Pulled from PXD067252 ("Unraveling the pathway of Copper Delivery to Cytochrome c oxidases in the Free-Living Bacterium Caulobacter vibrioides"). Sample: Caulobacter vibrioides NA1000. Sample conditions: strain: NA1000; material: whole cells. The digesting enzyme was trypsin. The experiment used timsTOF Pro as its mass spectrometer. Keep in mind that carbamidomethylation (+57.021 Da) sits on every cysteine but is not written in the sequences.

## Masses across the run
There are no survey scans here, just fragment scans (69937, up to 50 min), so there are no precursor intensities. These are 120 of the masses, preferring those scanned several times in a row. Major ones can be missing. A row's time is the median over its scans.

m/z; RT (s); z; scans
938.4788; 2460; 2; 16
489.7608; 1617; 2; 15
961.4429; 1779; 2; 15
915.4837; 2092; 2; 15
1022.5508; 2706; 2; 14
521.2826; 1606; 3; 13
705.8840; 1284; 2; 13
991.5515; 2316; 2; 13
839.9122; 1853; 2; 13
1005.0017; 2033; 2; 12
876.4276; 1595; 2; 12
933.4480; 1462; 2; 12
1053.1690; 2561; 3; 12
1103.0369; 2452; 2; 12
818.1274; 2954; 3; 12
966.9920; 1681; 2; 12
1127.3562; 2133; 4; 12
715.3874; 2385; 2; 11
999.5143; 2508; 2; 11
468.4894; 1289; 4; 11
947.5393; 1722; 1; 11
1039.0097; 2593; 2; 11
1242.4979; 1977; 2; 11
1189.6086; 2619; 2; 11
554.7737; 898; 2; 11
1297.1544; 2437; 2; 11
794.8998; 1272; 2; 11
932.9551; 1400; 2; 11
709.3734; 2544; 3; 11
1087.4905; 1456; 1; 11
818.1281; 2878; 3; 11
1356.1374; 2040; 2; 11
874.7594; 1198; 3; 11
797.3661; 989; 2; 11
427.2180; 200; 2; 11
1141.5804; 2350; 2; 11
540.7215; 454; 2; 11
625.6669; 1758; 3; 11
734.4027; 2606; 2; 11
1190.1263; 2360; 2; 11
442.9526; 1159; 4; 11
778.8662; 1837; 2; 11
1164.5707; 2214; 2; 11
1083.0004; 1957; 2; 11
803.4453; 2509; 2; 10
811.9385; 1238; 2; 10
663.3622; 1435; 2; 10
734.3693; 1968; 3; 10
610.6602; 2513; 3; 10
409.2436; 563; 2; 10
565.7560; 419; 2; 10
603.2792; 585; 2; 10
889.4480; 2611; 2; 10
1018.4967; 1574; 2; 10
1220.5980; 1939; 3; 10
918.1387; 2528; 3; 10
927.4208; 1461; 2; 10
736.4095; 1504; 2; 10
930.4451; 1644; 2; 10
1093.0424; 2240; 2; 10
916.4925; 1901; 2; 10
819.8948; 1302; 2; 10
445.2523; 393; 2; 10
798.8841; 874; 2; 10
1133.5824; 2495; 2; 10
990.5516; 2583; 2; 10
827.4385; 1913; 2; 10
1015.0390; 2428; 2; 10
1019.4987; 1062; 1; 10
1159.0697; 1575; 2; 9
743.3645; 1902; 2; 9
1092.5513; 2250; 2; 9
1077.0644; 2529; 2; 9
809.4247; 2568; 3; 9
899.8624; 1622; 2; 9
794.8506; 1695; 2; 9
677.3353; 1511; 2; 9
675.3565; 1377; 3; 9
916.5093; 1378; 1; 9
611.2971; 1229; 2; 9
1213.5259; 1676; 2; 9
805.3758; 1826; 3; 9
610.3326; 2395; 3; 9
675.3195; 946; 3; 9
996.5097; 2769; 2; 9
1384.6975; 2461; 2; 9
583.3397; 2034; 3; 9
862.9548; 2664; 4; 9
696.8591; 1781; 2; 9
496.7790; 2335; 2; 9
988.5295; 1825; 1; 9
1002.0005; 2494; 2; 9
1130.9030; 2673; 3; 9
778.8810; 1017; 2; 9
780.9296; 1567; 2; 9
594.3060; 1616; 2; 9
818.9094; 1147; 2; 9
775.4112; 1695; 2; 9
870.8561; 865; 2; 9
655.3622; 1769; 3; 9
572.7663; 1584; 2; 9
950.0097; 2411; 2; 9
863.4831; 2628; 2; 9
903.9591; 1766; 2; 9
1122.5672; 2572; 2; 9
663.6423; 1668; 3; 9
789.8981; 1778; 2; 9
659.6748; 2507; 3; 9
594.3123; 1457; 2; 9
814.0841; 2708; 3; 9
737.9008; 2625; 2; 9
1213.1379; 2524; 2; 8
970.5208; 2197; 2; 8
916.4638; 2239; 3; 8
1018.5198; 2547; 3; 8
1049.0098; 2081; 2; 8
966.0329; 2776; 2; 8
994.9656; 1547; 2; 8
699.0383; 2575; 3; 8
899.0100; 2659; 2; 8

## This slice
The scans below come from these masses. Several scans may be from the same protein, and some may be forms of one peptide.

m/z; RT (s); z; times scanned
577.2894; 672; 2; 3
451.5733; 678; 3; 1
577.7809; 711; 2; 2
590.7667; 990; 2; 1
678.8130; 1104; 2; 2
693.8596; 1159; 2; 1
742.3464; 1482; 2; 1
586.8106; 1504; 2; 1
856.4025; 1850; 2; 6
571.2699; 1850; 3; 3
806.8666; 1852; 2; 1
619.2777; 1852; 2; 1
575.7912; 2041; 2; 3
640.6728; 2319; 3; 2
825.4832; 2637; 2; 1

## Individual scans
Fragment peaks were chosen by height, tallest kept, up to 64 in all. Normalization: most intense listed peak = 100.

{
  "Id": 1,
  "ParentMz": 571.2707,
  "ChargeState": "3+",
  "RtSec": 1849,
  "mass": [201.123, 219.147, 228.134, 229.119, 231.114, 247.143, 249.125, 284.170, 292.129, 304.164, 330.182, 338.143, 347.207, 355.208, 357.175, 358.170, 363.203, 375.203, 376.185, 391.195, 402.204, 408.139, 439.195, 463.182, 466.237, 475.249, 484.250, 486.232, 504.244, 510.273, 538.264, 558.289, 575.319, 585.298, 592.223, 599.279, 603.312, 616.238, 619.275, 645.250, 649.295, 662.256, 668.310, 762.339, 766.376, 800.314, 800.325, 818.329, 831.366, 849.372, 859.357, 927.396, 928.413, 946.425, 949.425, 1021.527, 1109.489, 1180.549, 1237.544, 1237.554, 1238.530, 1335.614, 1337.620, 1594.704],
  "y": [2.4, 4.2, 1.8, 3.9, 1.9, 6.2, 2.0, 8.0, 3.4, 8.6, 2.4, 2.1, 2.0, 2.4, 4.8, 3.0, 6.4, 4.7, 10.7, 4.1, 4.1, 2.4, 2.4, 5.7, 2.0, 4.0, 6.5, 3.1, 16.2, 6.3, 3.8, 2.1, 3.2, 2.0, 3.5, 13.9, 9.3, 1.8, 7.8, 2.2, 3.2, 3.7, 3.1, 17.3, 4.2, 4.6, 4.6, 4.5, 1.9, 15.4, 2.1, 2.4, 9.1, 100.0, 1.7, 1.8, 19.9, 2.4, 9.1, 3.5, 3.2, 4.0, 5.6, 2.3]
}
Ion assignments:
- y2 +HK, 284.170
- y3 +A, 355.208
- y4 +E, 484.250
- y5 +D, 599.279
- y6 +Y, 762.339
- y7 +S, 849.372
- y8 +P, 946.425
- y9 +Y, 1109.489
- y11 +GA, 1237.544
- y11^2, 619.275
- b2 +VE, 229.119
- b3 +F, 376.185
- b4 +V, 475.249
- b6 +GA, 603.312
- b7 +Y, 766.376
- y4-18, 466.237
- y7-18, 831.366
- y8-18, 928.413
- y14-18, 1594.704
- b6-18, 585.298
- a2, 201.123
- a6, 575.319
- internal-FV-28, 219.147
- internal-VGA, 228.134
- internal-FV, 247.143
- internal-GAY, 292.129
- internal-FVG, 304.164
- internal-EAH, 338.143
- internal-FVGA, 375.203
- internal-VGAY, 391.195
- internal-YDE, 408.139
- internal-PSYD, 463.182
- internal-PSYDE, 592.223
Best match: VEFVGAYPSYDEAHK (very strong, 99%)
Protein: Inositol monophosphatase (CCNA_00309, A0A0H3C6H7)

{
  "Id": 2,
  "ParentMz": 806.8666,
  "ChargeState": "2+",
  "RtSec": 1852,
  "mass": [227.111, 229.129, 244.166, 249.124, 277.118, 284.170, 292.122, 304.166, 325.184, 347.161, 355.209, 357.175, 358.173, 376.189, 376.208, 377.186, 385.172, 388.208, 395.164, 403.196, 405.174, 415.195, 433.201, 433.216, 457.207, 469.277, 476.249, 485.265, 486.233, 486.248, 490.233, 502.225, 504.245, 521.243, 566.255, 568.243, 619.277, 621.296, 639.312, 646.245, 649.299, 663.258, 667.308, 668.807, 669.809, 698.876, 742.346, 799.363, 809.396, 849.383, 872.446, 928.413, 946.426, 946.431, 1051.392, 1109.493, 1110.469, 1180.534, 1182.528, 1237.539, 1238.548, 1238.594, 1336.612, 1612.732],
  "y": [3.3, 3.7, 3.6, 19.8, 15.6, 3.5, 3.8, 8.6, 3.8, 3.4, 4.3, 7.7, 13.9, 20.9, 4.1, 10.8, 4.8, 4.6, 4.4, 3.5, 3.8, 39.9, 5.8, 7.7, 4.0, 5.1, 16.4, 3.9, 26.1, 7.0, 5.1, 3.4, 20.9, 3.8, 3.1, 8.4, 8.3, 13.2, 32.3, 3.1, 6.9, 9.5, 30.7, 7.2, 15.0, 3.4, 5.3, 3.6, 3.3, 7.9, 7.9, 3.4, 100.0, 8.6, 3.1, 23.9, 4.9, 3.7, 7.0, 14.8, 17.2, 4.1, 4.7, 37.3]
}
Compared with scan 1, this peptide measures about 99.07 Da lighter. The peaks in common include scan 1's y2, y3, y7, y8, y9, y11 and y11^2. Moved by the same mass: scan 1's b3 to 277.118 (b2 here), b6 to 504.245 (b5 here), b7 to 667.308 (b6 here).
Ion assignments:
- y2 +HK, 284.170
- y3 +A, 355.209
- y7, 849.383
- y8 +P, 946.426
- y9 +Y, 1109.493
- y10 +A, 1180.534
- y11 +G, 1237.539
- y11^2, 619.277
- y12 +V, 1336.612
- y12^2, 668.807
- y13^2 +F, 742.346
- b2 +EF, 277.118
- b3 +V, 376.189
- b4 +G, 433.201
- b5 +A, 504.245
- b6 +Y, 667.308
- y8-18, 928.413
- b3-18, 358.173
- b4-18, 415.195
- b5-18, 486.233
- b6-18, 649.299
- a2, 249.124
- a5, 476.249
- a6, 639.312
- prec, 1612.732
- internal-FVG, 304.166
- internal-PSYDEA, 663.258
- y11 iso1, 1238.548
Best match: EFVGAYPSYDEAHK (very strong, 99%)
Protein: Inositol monophosphatase (CCNA_00309, A0A0H3C6H7)

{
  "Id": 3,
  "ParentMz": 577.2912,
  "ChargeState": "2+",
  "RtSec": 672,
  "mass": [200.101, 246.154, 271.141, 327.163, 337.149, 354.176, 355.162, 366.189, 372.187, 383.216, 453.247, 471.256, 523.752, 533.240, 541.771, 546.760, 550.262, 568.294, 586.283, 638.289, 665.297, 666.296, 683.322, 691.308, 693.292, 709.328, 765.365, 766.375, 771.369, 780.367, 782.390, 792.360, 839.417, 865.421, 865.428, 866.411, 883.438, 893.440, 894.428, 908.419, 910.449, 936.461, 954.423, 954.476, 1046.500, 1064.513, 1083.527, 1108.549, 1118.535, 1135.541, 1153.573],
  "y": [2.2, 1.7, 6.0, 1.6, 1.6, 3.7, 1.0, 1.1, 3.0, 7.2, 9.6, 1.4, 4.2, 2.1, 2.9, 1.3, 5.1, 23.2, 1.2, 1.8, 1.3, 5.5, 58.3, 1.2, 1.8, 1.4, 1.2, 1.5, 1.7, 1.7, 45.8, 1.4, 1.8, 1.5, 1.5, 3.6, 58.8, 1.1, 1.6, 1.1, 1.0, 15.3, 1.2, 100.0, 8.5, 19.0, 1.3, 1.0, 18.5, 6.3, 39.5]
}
Ion assignments:
- y2 +AR, 246.154
- y3 +H, 383.216
- y5 +NA, 568.294
- y6 +D, 683.322
- y7 +V, 782.390
- y8 +T, 883.438
- y9 +A, 954.476
- y10^2 +Q, 541.771
- b2 +AQ, 200.101
- b3 +A, 271.141
- b4 +T, 372.187
- b5 +V, 471.256
- b6 +D, 586.283
- b8 +NA, 771.369
- b9 +H, 908.419
- y3-17, 366.189
- y6-17, 666.296
- y7-17, 765.365
- y8-18, 865.428
- y8-17, 866.411
- y9-18, 936.461
- b4-18, 354.176
- b4-17, 355.162
- b5-18, 453.247
- prec, 1153.573
Best match: AQATVDNAHAR (very strong, 99%)
Protein: Inositol monophosphatase (CCNA_00309, A0A0H3C6H7)

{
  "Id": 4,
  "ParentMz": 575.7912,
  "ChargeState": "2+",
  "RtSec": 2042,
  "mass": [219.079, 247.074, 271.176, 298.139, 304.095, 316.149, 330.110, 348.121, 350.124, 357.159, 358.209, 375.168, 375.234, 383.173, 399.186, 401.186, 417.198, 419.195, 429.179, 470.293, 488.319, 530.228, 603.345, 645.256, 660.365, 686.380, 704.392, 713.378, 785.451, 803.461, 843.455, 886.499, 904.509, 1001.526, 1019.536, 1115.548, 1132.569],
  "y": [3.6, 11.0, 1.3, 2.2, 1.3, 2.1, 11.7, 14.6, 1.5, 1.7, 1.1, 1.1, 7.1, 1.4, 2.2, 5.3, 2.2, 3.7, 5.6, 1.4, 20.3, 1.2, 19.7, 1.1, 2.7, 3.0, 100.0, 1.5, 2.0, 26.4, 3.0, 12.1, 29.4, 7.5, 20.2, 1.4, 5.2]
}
Ion assignments:
- y3 +SLR, 375.234
- y4 +L, 488.319
- y5 +D, 603.345
- y6 +T, 704.392
- y7 +V, 803.461
- y8 +T, 904.509
- y9 +D, 1019.536
- b2 +MD, 247.074
- b3 +T, 348.121
- y2-17, 271.176
- y3-17, 358.209
- y6-18, 686.380
- y7-18, 785.451
- y8-18, 886.499
- y9-18, 1001.526
- b3-18, 330.110
- b4-18, 429.179
- b5-18, 530.228
- b6-18, 645.256
- a2, 219.079
- internal-DTV-18, 298.139
- internal-DTV, 316.149
- internal-DTVT, 417.198
Best match: MDTVTDLSLR (very strong, 99%)
Protein: Probable acyl carrier protein CCNA_01221 (CCNA_01221, A0A0H3C7L7)

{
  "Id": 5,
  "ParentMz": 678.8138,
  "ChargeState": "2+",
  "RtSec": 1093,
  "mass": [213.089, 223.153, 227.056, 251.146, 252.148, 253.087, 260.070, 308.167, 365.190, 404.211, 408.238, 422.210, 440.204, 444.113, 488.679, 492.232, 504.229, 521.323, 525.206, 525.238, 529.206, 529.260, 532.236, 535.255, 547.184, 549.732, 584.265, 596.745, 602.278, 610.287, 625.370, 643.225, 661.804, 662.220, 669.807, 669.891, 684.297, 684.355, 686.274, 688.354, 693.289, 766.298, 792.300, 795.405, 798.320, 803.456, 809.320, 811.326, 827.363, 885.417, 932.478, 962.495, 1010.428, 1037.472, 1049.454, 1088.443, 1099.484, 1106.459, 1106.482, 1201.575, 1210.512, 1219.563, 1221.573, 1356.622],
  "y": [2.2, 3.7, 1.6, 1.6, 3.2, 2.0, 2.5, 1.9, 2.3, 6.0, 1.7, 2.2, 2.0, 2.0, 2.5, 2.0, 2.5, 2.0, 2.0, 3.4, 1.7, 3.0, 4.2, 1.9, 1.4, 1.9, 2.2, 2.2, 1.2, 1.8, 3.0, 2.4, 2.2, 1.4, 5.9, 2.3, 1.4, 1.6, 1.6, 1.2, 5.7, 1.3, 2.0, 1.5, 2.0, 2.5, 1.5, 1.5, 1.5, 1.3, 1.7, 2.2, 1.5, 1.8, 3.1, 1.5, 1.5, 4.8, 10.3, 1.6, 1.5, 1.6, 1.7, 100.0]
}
Ion assignments:
- y4, 404.211
- y6 +CE, 693.289
- y10, 1049.454
- y10^2, 525.238
- y11 +G, 1106.482
- y12 +L, 1219.563
- y12^2, 610.287
- b2 +HL, 251.146
- b3 +G, 308.167
- b4 +G, 365.190
- b10, 1010.428
- b12 +AE, 1210.512
- y12-18, 1201.575
- b11-18^2, 532.236
- b12-18^2, 596.745
- a2, 223.153
- prec-18^2, 669.807
- prec, 1356.622
Best match: HLGGAIDCEGAEK (very strong, 99%)
Protein: Biotin carboxylase (CCNA_03320, A0A0H3CBA7)

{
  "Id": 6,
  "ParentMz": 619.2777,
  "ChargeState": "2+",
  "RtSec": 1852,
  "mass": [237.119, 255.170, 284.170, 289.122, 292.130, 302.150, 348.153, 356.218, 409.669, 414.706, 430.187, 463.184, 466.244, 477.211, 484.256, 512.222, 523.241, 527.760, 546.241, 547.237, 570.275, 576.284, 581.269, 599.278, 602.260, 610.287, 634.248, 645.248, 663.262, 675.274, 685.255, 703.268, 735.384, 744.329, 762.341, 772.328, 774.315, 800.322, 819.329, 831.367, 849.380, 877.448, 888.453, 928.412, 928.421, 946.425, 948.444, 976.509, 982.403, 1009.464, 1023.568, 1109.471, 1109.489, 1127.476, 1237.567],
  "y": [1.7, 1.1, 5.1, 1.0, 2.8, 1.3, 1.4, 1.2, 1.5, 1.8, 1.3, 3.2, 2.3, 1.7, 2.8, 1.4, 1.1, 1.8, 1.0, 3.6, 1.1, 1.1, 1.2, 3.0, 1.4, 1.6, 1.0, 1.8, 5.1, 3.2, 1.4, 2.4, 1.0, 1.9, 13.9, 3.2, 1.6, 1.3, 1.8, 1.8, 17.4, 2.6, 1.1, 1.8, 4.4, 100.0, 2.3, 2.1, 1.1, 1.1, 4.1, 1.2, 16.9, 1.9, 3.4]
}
Against scan 2, this peptide measures about 375.18 Da lighter. The peaks in common include scan 2's y2, y7, y8 and y9. Moved by the same mass: scan 2's b6 to 292.130 (b3 here).
Ion assignments:
- y2 +HK, 284.170
- y4 +EA, 484.256
- y5 +D, 599.278
- y6 +Y, 762.341
- y7 +S, 849.380
- y8 +P, 946.425
- y9 +Y, 1109.489
- b3 +GAY, 292.130
- y4-18, 466.244
- y5-18, 581.269
- y6-18, 744.329
- y7-18, 831.367
- y8-18, 928.412
- y9-18^2, 546.241
- internal-YPS, 348.153
- internal-PSYD, 463.184
- internal-PSYDEA, 663.262
Best match: GAYPSYDEAHK (very strong, 99%)
Protein: Inositol monophosphatase (CCNA_00309, A0A0H3C6H7)

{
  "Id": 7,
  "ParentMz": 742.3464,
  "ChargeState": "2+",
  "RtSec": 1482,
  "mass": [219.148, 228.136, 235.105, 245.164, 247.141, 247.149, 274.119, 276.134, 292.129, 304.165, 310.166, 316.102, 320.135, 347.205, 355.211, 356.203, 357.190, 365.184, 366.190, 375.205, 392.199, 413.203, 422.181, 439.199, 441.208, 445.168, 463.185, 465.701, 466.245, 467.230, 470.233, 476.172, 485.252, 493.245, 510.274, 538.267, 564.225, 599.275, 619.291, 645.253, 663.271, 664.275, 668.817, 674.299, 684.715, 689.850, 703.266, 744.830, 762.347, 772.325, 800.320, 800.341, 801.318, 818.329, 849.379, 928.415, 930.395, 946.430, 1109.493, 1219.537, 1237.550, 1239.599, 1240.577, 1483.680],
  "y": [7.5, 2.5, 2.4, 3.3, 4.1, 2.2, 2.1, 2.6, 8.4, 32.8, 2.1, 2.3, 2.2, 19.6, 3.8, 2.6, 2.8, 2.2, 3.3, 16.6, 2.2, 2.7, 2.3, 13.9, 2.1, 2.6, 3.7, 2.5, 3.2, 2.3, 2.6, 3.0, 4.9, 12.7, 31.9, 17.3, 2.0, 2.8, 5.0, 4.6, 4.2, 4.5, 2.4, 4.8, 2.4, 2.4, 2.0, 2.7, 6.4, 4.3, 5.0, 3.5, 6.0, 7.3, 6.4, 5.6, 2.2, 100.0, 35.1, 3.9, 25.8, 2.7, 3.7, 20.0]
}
Compared with scan 2, this peptide measures about 129.04 Da lighter. Shared peaks include that scan's y3, y7, y8, y9, y11 and y12^2. Shifted by that mass: that scan's b3 to 247.141 (b2 here), b4 to 304.165 (b3 here), b5 to 375.205 (b4 here), b6 to 538.267 (b5 here).
Ion assignments:
- y3 +AHK, 355.211
- y5 +DE, 599.275
- y6 +Y, 762.347
- y7 +S, 849.379
- y8 +P, 946.430
- y9 +Y, 1109.493
- y11 +GA, 1237.550
- y12^2 +V, 668.817
- b2 +FV, 247.141
- b3 +G, 304.165
- b4 +A, 375.205
- b5 +Y, 538.267
- y4-18, 466.245
- y4-17, 467.230
- y8-18, 928.415
- y11-18, 1219.537
- b4-18, 357.190
- a2, 219.148
- a5, 510.274
- prec, 1483.680
- internal-VGA, 228.136
- internal-GAY, 292.129
- internal-PSYD, 463.185
Best match: FVGAYPSYDEAHK (very strong, 99%)
Protein: Inositol monophosphatase (CCNA_00309, A0A0H3C6H7)

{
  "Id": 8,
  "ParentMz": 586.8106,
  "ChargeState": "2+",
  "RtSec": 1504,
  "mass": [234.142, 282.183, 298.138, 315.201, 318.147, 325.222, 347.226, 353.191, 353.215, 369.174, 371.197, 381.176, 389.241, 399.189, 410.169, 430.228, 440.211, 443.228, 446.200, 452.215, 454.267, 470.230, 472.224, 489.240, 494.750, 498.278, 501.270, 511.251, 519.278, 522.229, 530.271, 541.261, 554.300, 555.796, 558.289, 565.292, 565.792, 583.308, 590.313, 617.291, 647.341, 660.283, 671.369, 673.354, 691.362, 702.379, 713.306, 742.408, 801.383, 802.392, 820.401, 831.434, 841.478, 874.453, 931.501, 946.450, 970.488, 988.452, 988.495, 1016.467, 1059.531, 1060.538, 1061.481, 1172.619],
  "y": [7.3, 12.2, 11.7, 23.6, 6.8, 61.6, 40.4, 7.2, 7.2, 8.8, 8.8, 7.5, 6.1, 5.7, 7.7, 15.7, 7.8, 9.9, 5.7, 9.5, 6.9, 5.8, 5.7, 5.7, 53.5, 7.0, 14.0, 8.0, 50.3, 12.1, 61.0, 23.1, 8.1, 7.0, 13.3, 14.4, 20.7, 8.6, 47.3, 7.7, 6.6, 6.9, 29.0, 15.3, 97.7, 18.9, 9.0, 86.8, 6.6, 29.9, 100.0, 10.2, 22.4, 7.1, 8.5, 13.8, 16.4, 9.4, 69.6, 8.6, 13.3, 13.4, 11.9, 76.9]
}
Ion assignments:
- y2 +SK, 234.142
- y3 +L, 347.226
- y5 +GD, 519.278
- y6 +A, 590.313
- y7 +T, 691.362
- y8 +E, 820.401
- y10 +S[Dehydrated]V, 988.495
- y10^2, 494.750
- y11 +A, 1059.531
- y11^2, 530.271
- b4, 353.215
- b6 +ET, 583.308
- y5-18, 501.270
- y7-18, 673.354
- y8-18, 802.392
- y10-18, 970.488
- b6-18, 565.292
- a4, 325.222
- prec, 1172.619
- internal-S[Dehydrated]VE, 298.138
- internal-AS[Dehydrated]VE, 369.174
- internal-S[Dehydrated]VET, 399.189
- y11 iso1, 1060.538
Best match: LAS[Dehydrated]VETAGDLSK (strong, 90%)
Protein: Probable acyl carrier protein CCNA_01221 (CCNA_01221, A0A0H3C7L7)

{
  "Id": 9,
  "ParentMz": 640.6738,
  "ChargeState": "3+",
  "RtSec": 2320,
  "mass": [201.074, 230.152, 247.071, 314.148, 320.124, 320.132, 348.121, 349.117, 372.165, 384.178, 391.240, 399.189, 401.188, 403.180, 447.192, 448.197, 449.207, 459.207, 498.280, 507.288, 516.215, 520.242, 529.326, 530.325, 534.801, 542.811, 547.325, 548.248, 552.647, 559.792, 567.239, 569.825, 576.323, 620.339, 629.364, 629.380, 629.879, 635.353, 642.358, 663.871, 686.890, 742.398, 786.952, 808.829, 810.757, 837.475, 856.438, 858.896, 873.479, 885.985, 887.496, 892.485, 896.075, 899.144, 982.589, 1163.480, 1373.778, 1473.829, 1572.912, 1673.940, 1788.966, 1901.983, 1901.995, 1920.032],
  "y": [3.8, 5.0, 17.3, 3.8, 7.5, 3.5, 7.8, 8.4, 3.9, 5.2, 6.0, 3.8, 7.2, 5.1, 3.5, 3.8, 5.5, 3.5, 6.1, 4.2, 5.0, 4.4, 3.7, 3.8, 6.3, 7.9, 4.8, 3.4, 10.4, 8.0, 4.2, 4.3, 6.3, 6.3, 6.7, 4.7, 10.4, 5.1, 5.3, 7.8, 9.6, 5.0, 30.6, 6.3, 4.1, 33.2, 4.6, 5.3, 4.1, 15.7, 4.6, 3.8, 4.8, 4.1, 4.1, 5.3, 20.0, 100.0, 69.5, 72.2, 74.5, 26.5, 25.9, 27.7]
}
Compared with scan 4, this peptide measures about 769.43 Da heavier. The peaks in common include that scan's b2 and b3. Shifted by that mass: scan 4's y6 to 1473.829 (y14 here), y7 to 1572.912 (y15 here), y8 to 1673.940 (y16 here), y9 to 1788.966 (y17 here).
Ion assignments:
- y10^2, 529.326
- y12^2 +LS, 629.380
- y13^2 +D, 686.890
- y14 +T, 1473.829
- y15 +V, 1572.912
- y15^2, 786.952
- y16 +T, 1673.940
- y16^2, 837.475
- y17 +D, 1788.966
- b2 +MD, 247.071
- b3 +T, 348.121
- b4 +V, 447.192
- b5 +T, 548.248
- y2-18, 230.152
- y17-18^2, 885.985
- a3, 320.124
- a5, 520.242
Best match: MDTVTDLSLREIGVAATK (strong, 90%)
Protein: Probable acyl carrier protein CCNA_01221 (CCNA_01221, A0A0H3C7L7)

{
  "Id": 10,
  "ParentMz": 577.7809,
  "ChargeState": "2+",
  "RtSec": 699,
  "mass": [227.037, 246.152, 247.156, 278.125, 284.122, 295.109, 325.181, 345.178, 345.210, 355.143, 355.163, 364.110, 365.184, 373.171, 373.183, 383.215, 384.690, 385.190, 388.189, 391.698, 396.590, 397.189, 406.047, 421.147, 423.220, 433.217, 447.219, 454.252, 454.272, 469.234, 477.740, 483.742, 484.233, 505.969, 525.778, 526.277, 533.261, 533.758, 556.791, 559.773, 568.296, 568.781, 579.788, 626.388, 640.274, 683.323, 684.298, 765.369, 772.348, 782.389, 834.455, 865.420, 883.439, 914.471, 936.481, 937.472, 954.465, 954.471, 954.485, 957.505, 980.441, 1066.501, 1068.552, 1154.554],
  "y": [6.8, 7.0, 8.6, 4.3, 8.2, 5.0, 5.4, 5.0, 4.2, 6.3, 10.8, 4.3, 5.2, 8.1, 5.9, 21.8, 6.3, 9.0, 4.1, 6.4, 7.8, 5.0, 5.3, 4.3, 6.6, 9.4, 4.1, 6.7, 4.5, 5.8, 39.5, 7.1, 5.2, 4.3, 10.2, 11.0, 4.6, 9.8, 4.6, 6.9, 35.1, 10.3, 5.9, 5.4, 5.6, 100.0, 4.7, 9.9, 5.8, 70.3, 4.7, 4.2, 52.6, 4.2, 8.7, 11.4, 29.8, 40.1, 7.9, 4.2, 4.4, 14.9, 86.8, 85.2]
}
Against scan 3, the neutral mass is about 0.98 Da heavier. Shared peaks include scan 3's y2, y3, y5, y6, y7, y8 and y9. Shifted by that mass: scan 3's b4 to 373.171, b8 to 772.348.
Ion assignments:
- y2 +AR, 246.152
- y3 +H, 383.215
- y4 +A, 454.252
- y5 +N, 568.296
- y6 +D, 683.323
- y7 +V, 782.389
- y7^2, 391.698
- y8 +T, 883.439
- y9 +A, 954.471
- y9^2, 477.740
- b4, 373.171
- b8, 772.348
- b10 +HA, 980.441
- y7-17, 765.369
- y8-18, 865.420
- y8-18^2, 433.217
- y10-17, 1066.501
- y10-18^2, 533.261
- b4-18, 355.163
- a4, 345.178
- prec-18^2, 568.781
- prec, 1154.554
Best match: AQ[Deamidated]ATVDNAHAR (very strong, 98%)
Protein: Inositol monophosphatase (CCNA_00309, A0A0H3C6H7)

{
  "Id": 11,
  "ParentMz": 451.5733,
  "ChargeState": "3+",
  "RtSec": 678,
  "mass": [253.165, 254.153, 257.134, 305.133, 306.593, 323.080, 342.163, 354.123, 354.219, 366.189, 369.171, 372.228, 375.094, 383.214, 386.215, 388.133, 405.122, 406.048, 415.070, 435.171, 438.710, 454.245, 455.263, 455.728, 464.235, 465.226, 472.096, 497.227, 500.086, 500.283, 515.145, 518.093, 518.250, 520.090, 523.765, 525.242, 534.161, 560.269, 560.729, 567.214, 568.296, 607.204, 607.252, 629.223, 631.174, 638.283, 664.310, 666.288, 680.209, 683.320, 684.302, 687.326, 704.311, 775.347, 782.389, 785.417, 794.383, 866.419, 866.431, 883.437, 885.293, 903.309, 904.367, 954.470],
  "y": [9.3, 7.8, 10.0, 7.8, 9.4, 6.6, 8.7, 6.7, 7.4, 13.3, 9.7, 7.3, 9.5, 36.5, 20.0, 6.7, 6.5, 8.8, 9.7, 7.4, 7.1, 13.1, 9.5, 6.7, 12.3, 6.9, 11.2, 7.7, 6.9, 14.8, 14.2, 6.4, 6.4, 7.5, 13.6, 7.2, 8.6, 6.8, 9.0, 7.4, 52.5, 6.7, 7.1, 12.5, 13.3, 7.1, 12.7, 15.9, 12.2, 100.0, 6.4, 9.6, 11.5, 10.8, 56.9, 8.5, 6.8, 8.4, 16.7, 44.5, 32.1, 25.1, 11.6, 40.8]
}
Compared with scan 3, this peptide measures about 199.13 Da heavier. The peaks in common include that scan's y3, y5, y6, y7, y8 and y9. Shifted by that mass: that scan's b6 to 785.417 (b8 here).
Ion assignments:
- y3 +HAR, 383.214
- y4 +A, 454.245
- y5 +N, 568.296
- y6 +D, 683.320
- y6^2, 342.163
- y7 +V, 782.389
- y8 +T, 883.437
- y9 +A, 954.470
- b8, 785.417
- y3-17, 366.189
- y6-17, 666.288
- y8-17, 866.419
- b3-18, 253.165
- b3-17, 254.153
Best match: AKAQATVDNAHAR (very strong, 99%)
Protein: Inositol monophosphatase (CCNA_00309, A0A0H3C6H7)

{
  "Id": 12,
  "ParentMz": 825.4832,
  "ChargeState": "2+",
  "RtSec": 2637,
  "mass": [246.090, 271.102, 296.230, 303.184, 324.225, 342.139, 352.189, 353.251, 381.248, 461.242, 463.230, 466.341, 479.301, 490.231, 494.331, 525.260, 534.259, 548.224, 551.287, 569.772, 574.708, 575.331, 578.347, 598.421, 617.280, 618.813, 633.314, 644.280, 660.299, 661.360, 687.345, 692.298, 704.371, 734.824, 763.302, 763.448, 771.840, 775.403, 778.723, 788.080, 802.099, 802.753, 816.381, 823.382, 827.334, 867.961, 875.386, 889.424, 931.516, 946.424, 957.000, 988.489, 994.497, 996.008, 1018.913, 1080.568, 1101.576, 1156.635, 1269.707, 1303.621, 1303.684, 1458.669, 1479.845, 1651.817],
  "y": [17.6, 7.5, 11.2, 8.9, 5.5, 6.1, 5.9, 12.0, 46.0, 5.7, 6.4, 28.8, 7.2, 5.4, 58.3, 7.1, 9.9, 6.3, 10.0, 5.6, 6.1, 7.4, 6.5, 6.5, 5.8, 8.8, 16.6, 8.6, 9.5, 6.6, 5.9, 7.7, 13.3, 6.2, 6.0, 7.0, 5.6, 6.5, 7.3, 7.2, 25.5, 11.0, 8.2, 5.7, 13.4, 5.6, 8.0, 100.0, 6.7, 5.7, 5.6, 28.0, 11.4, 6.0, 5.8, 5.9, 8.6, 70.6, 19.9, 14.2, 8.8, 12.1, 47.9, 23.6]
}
Ion assignments:
- y12, 1156.635
- y13 +I, 1269.707
- y15 +PL, 1479.845
- b4, 381.248
- b5 +I, 494.331
- a4, 353.251
- internal-LPL, 324.225
Best match: GLPLIPGTGAITLEAAR (weak, 60%)
Protein: Biotin carboxylase (CCNA_03320, A0A0H3CBA7), if the peptide is right

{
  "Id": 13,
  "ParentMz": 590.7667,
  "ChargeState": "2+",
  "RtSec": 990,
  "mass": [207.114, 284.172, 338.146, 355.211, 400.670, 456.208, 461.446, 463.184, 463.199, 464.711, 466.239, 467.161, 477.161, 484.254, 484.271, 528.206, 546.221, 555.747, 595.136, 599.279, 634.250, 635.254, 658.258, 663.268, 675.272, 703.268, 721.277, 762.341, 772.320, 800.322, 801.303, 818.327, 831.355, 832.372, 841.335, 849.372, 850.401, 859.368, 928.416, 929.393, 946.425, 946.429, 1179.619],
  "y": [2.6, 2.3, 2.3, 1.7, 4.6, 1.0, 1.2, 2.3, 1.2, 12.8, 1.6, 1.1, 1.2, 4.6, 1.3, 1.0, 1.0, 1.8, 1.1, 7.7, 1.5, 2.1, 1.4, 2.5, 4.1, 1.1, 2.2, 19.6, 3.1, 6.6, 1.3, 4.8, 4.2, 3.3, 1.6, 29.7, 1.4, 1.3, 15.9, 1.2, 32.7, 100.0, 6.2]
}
Relative to scan 6, the neutral mass is about 57.02 Da lighter. The peaks in common include that scan's y2, y4, y5, y6, y7 and y8.
Ion assignments:
- y2 +HK, 284.172
- y3 +A, 355.211
- y4 +E, 484.254
- y5 +D, 599.279
- y6 +Y, 762.341
- y7 +S, 849.372
- y8 +P, 946.425
- y4-18, 466.239
- y7-18, 831.355
- y8-18, 928.416
- y8-17, 929.393
- y8-18^2, 464.711
- a2, 207.114
- internal-EAH, 338.146
- internal-PSYD, 463.184
Best match: AYPSYDEAHK (very strong, 99%)
Protein: Inositol monophosphatase (CCNA_00309, A0A0H3C6H7)

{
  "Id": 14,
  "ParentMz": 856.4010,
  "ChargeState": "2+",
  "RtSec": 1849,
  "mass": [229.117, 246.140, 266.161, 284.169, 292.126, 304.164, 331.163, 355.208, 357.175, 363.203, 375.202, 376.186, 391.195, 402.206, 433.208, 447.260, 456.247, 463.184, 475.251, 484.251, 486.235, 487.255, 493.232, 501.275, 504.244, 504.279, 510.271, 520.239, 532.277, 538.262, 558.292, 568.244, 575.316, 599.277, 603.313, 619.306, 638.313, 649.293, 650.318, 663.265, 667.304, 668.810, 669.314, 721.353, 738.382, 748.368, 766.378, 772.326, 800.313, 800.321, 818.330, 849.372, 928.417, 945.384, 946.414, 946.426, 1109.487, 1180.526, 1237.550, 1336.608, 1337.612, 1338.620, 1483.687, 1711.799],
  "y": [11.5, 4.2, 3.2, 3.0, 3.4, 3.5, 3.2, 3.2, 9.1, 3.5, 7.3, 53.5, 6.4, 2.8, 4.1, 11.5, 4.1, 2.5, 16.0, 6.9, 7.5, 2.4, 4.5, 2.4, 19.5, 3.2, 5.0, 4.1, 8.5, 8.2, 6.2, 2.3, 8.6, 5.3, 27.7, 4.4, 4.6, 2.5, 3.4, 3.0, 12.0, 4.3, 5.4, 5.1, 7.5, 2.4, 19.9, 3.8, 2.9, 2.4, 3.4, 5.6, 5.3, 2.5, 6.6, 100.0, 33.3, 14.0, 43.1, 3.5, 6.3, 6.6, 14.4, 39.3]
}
The same neutral mass as scan 1, at another charge and at about the same time. The peaks in common include scan 1's y2, y3, y4, y5, y7, y8, y9 and y11.
Ion assignments:
- y2 +HK, 284.169
- y3 +A, 355.208
- y4 +E, 484.251
- y5 +D, 599.277
- y7 +SY, 849.372
- y8 +P, 946.426
- y9 +Y, 1109.487
- y10 +A, 1180.526
- y11 +G, 1237.550
- y12 +V, 1336.608
- y12^2, 668.810
- y13 +F, 1483.687
- b2 +VE, 229.117
- b3 +F, 376.186
- b4 +V, 475.251
- b5 +G, 532.277
- b6 +A, 603.313
- b7 +Y, 766.378
- y2-18, 266.161
- y8-18, 928.417
- b7-18, 748.368
- a4, 447.260
- a5, 504.279
- a6, 575.316
- a7, 738.382
- prec, 1711.799
- internal-GAY, 292.126
- internal-FVG, 304.164
- internal-FVGA, 375.202
- internal-VGAY, 391.195
- internal-EFVG, 433.208
- internal-PSYD, 463.184
- internal-PSYDEA, 663.265
- y12^2 iso1, 669.314
Best match: VEFVGAYPSYDEAHK (very strong, 99%)
Protein: Inositol monophosphatase (CCNA_00309, A0A0H3C6H7)

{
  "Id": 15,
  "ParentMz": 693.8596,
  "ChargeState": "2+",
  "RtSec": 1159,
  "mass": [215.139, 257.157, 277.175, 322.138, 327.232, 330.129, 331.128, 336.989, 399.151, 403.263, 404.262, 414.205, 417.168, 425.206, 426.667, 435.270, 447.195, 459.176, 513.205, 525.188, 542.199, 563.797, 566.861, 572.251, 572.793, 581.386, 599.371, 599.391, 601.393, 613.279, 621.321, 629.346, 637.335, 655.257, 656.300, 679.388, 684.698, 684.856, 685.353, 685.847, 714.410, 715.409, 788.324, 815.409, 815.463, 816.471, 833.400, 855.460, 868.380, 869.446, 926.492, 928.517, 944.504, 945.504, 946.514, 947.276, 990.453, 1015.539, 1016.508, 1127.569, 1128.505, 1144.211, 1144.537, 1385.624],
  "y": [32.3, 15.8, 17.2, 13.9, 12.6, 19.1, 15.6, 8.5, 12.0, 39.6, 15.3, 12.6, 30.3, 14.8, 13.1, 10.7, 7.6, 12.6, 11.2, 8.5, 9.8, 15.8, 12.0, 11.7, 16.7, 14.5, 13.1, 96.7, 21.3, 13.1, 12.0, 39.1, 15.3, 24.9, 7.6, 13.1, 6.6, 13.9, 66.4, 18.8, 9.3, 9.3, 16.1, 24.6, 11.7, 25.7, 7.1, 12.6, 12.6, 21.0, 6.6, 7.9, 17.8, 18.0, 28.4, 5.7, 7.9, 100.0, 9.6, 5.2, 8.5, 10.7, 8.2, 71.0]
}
Ion assignments:
- y3 +KQK, 403.263
- y5 +PV, 599.391
- y6 +D, 714.410
- y7 +T, 815.463
- y8 +E, 944.504
- y9 +A, 1015.539
- y10^2 +E, 572.793
- y11^2 +L, 629.346
- b5, 572.251
- b7 +TD, 788.324
- y8-18, 926.492
- y10-17, 1127.569
- y10-18^2, 563.797
- b4-18, 425.206
- a2, 215.139
- prec-18^2, 684.856
- prec-17^2, 685.353
- internal-EAE, 330.129
- y8 iso1, 945.504
Best match: ELEAETDPVKQK (very strong, 99%)
Protein: Biotin carboxylase (CCNA_03320, A0A0H3CBA7)

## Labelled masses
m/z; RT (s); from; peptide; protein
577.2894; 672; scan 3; AQATVDNAHAR; Inositol monophosphatase (A0A0H3C6H7)
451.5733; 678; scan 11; AKAQATVDNAHAR; Inositol monophosphatase (A0A0H3C6H7)
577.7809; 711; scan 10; AQ[Deamidated]ATVDNAHAR; Inositol monophosphatase (A0A0H3C6H7)
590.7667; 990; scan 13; AYPSYDEAHK; Inositol monophosphatase (A0A0H3C6H7)
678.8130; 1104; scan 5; HLGGAIDCEGAEK; Biotin carboxylase (A0A0H3CBA7)
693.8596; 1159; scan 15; ELEAETDPVKQK; Biotin carboxylase (A0A0H3CBA7)
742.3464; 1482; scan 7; FVGAYPSYDEAHK; Inositol monophosphatase (A0A0H3C6H7)
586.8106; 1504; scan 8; LAS[Dehydrated]VETAGDLSK; CCNA_01221
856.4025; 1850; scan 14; VEFVGAYPSYDEAHK; Inositol monophosphatase (A0A0H3C6H7)
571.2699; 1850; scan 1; VEFVGAYPSYDEAHK; Inositol monophosphatase (A0A0H3C6H7)
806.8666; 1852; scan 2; EFVGAYPSYDEAHK; Inositol monophosphatase (A0A0H3C6H7)
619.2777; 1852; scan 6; GAYPSYDEAHK; Inositol monophosphatase (A0A0H3C6H7)
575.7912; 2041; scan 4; MDTVTDLSLR; CCNA_01221
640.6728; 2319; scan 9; MDTVTDLSLREIGVAATK; CCNA_01221
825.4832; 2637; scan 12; GLPLIPGTGAITLEAAR (uncertain); Biotin carboxylase (A0A0H3CBA7), if the peptide is right

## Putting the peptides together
- Scans 1, 2, 3, 6, 7, 10, 11, 13 and 14: 7 peptides of Inositol monophosphatase (CCNA_00309, A0A0H3C6H7). These scans cover residues 32-46 and 50-62 of its 77 residues.
- Scans 4, 8 and 9: 3 peptides of Probable acyl carrier protein CCNA_01221 (CCNA_01221, A0A0H3C7L7). These scans cover residues 4-21 and 66-77 of its 86 residues.
- Scans 5 and 15: 2 peptides of Biotin carboxylase (CCNA_03320, A0A0H3CBA7). These scans cover residues 892-904 and 1008-1019 of its 1078 residues. Scan 12 may belong here too.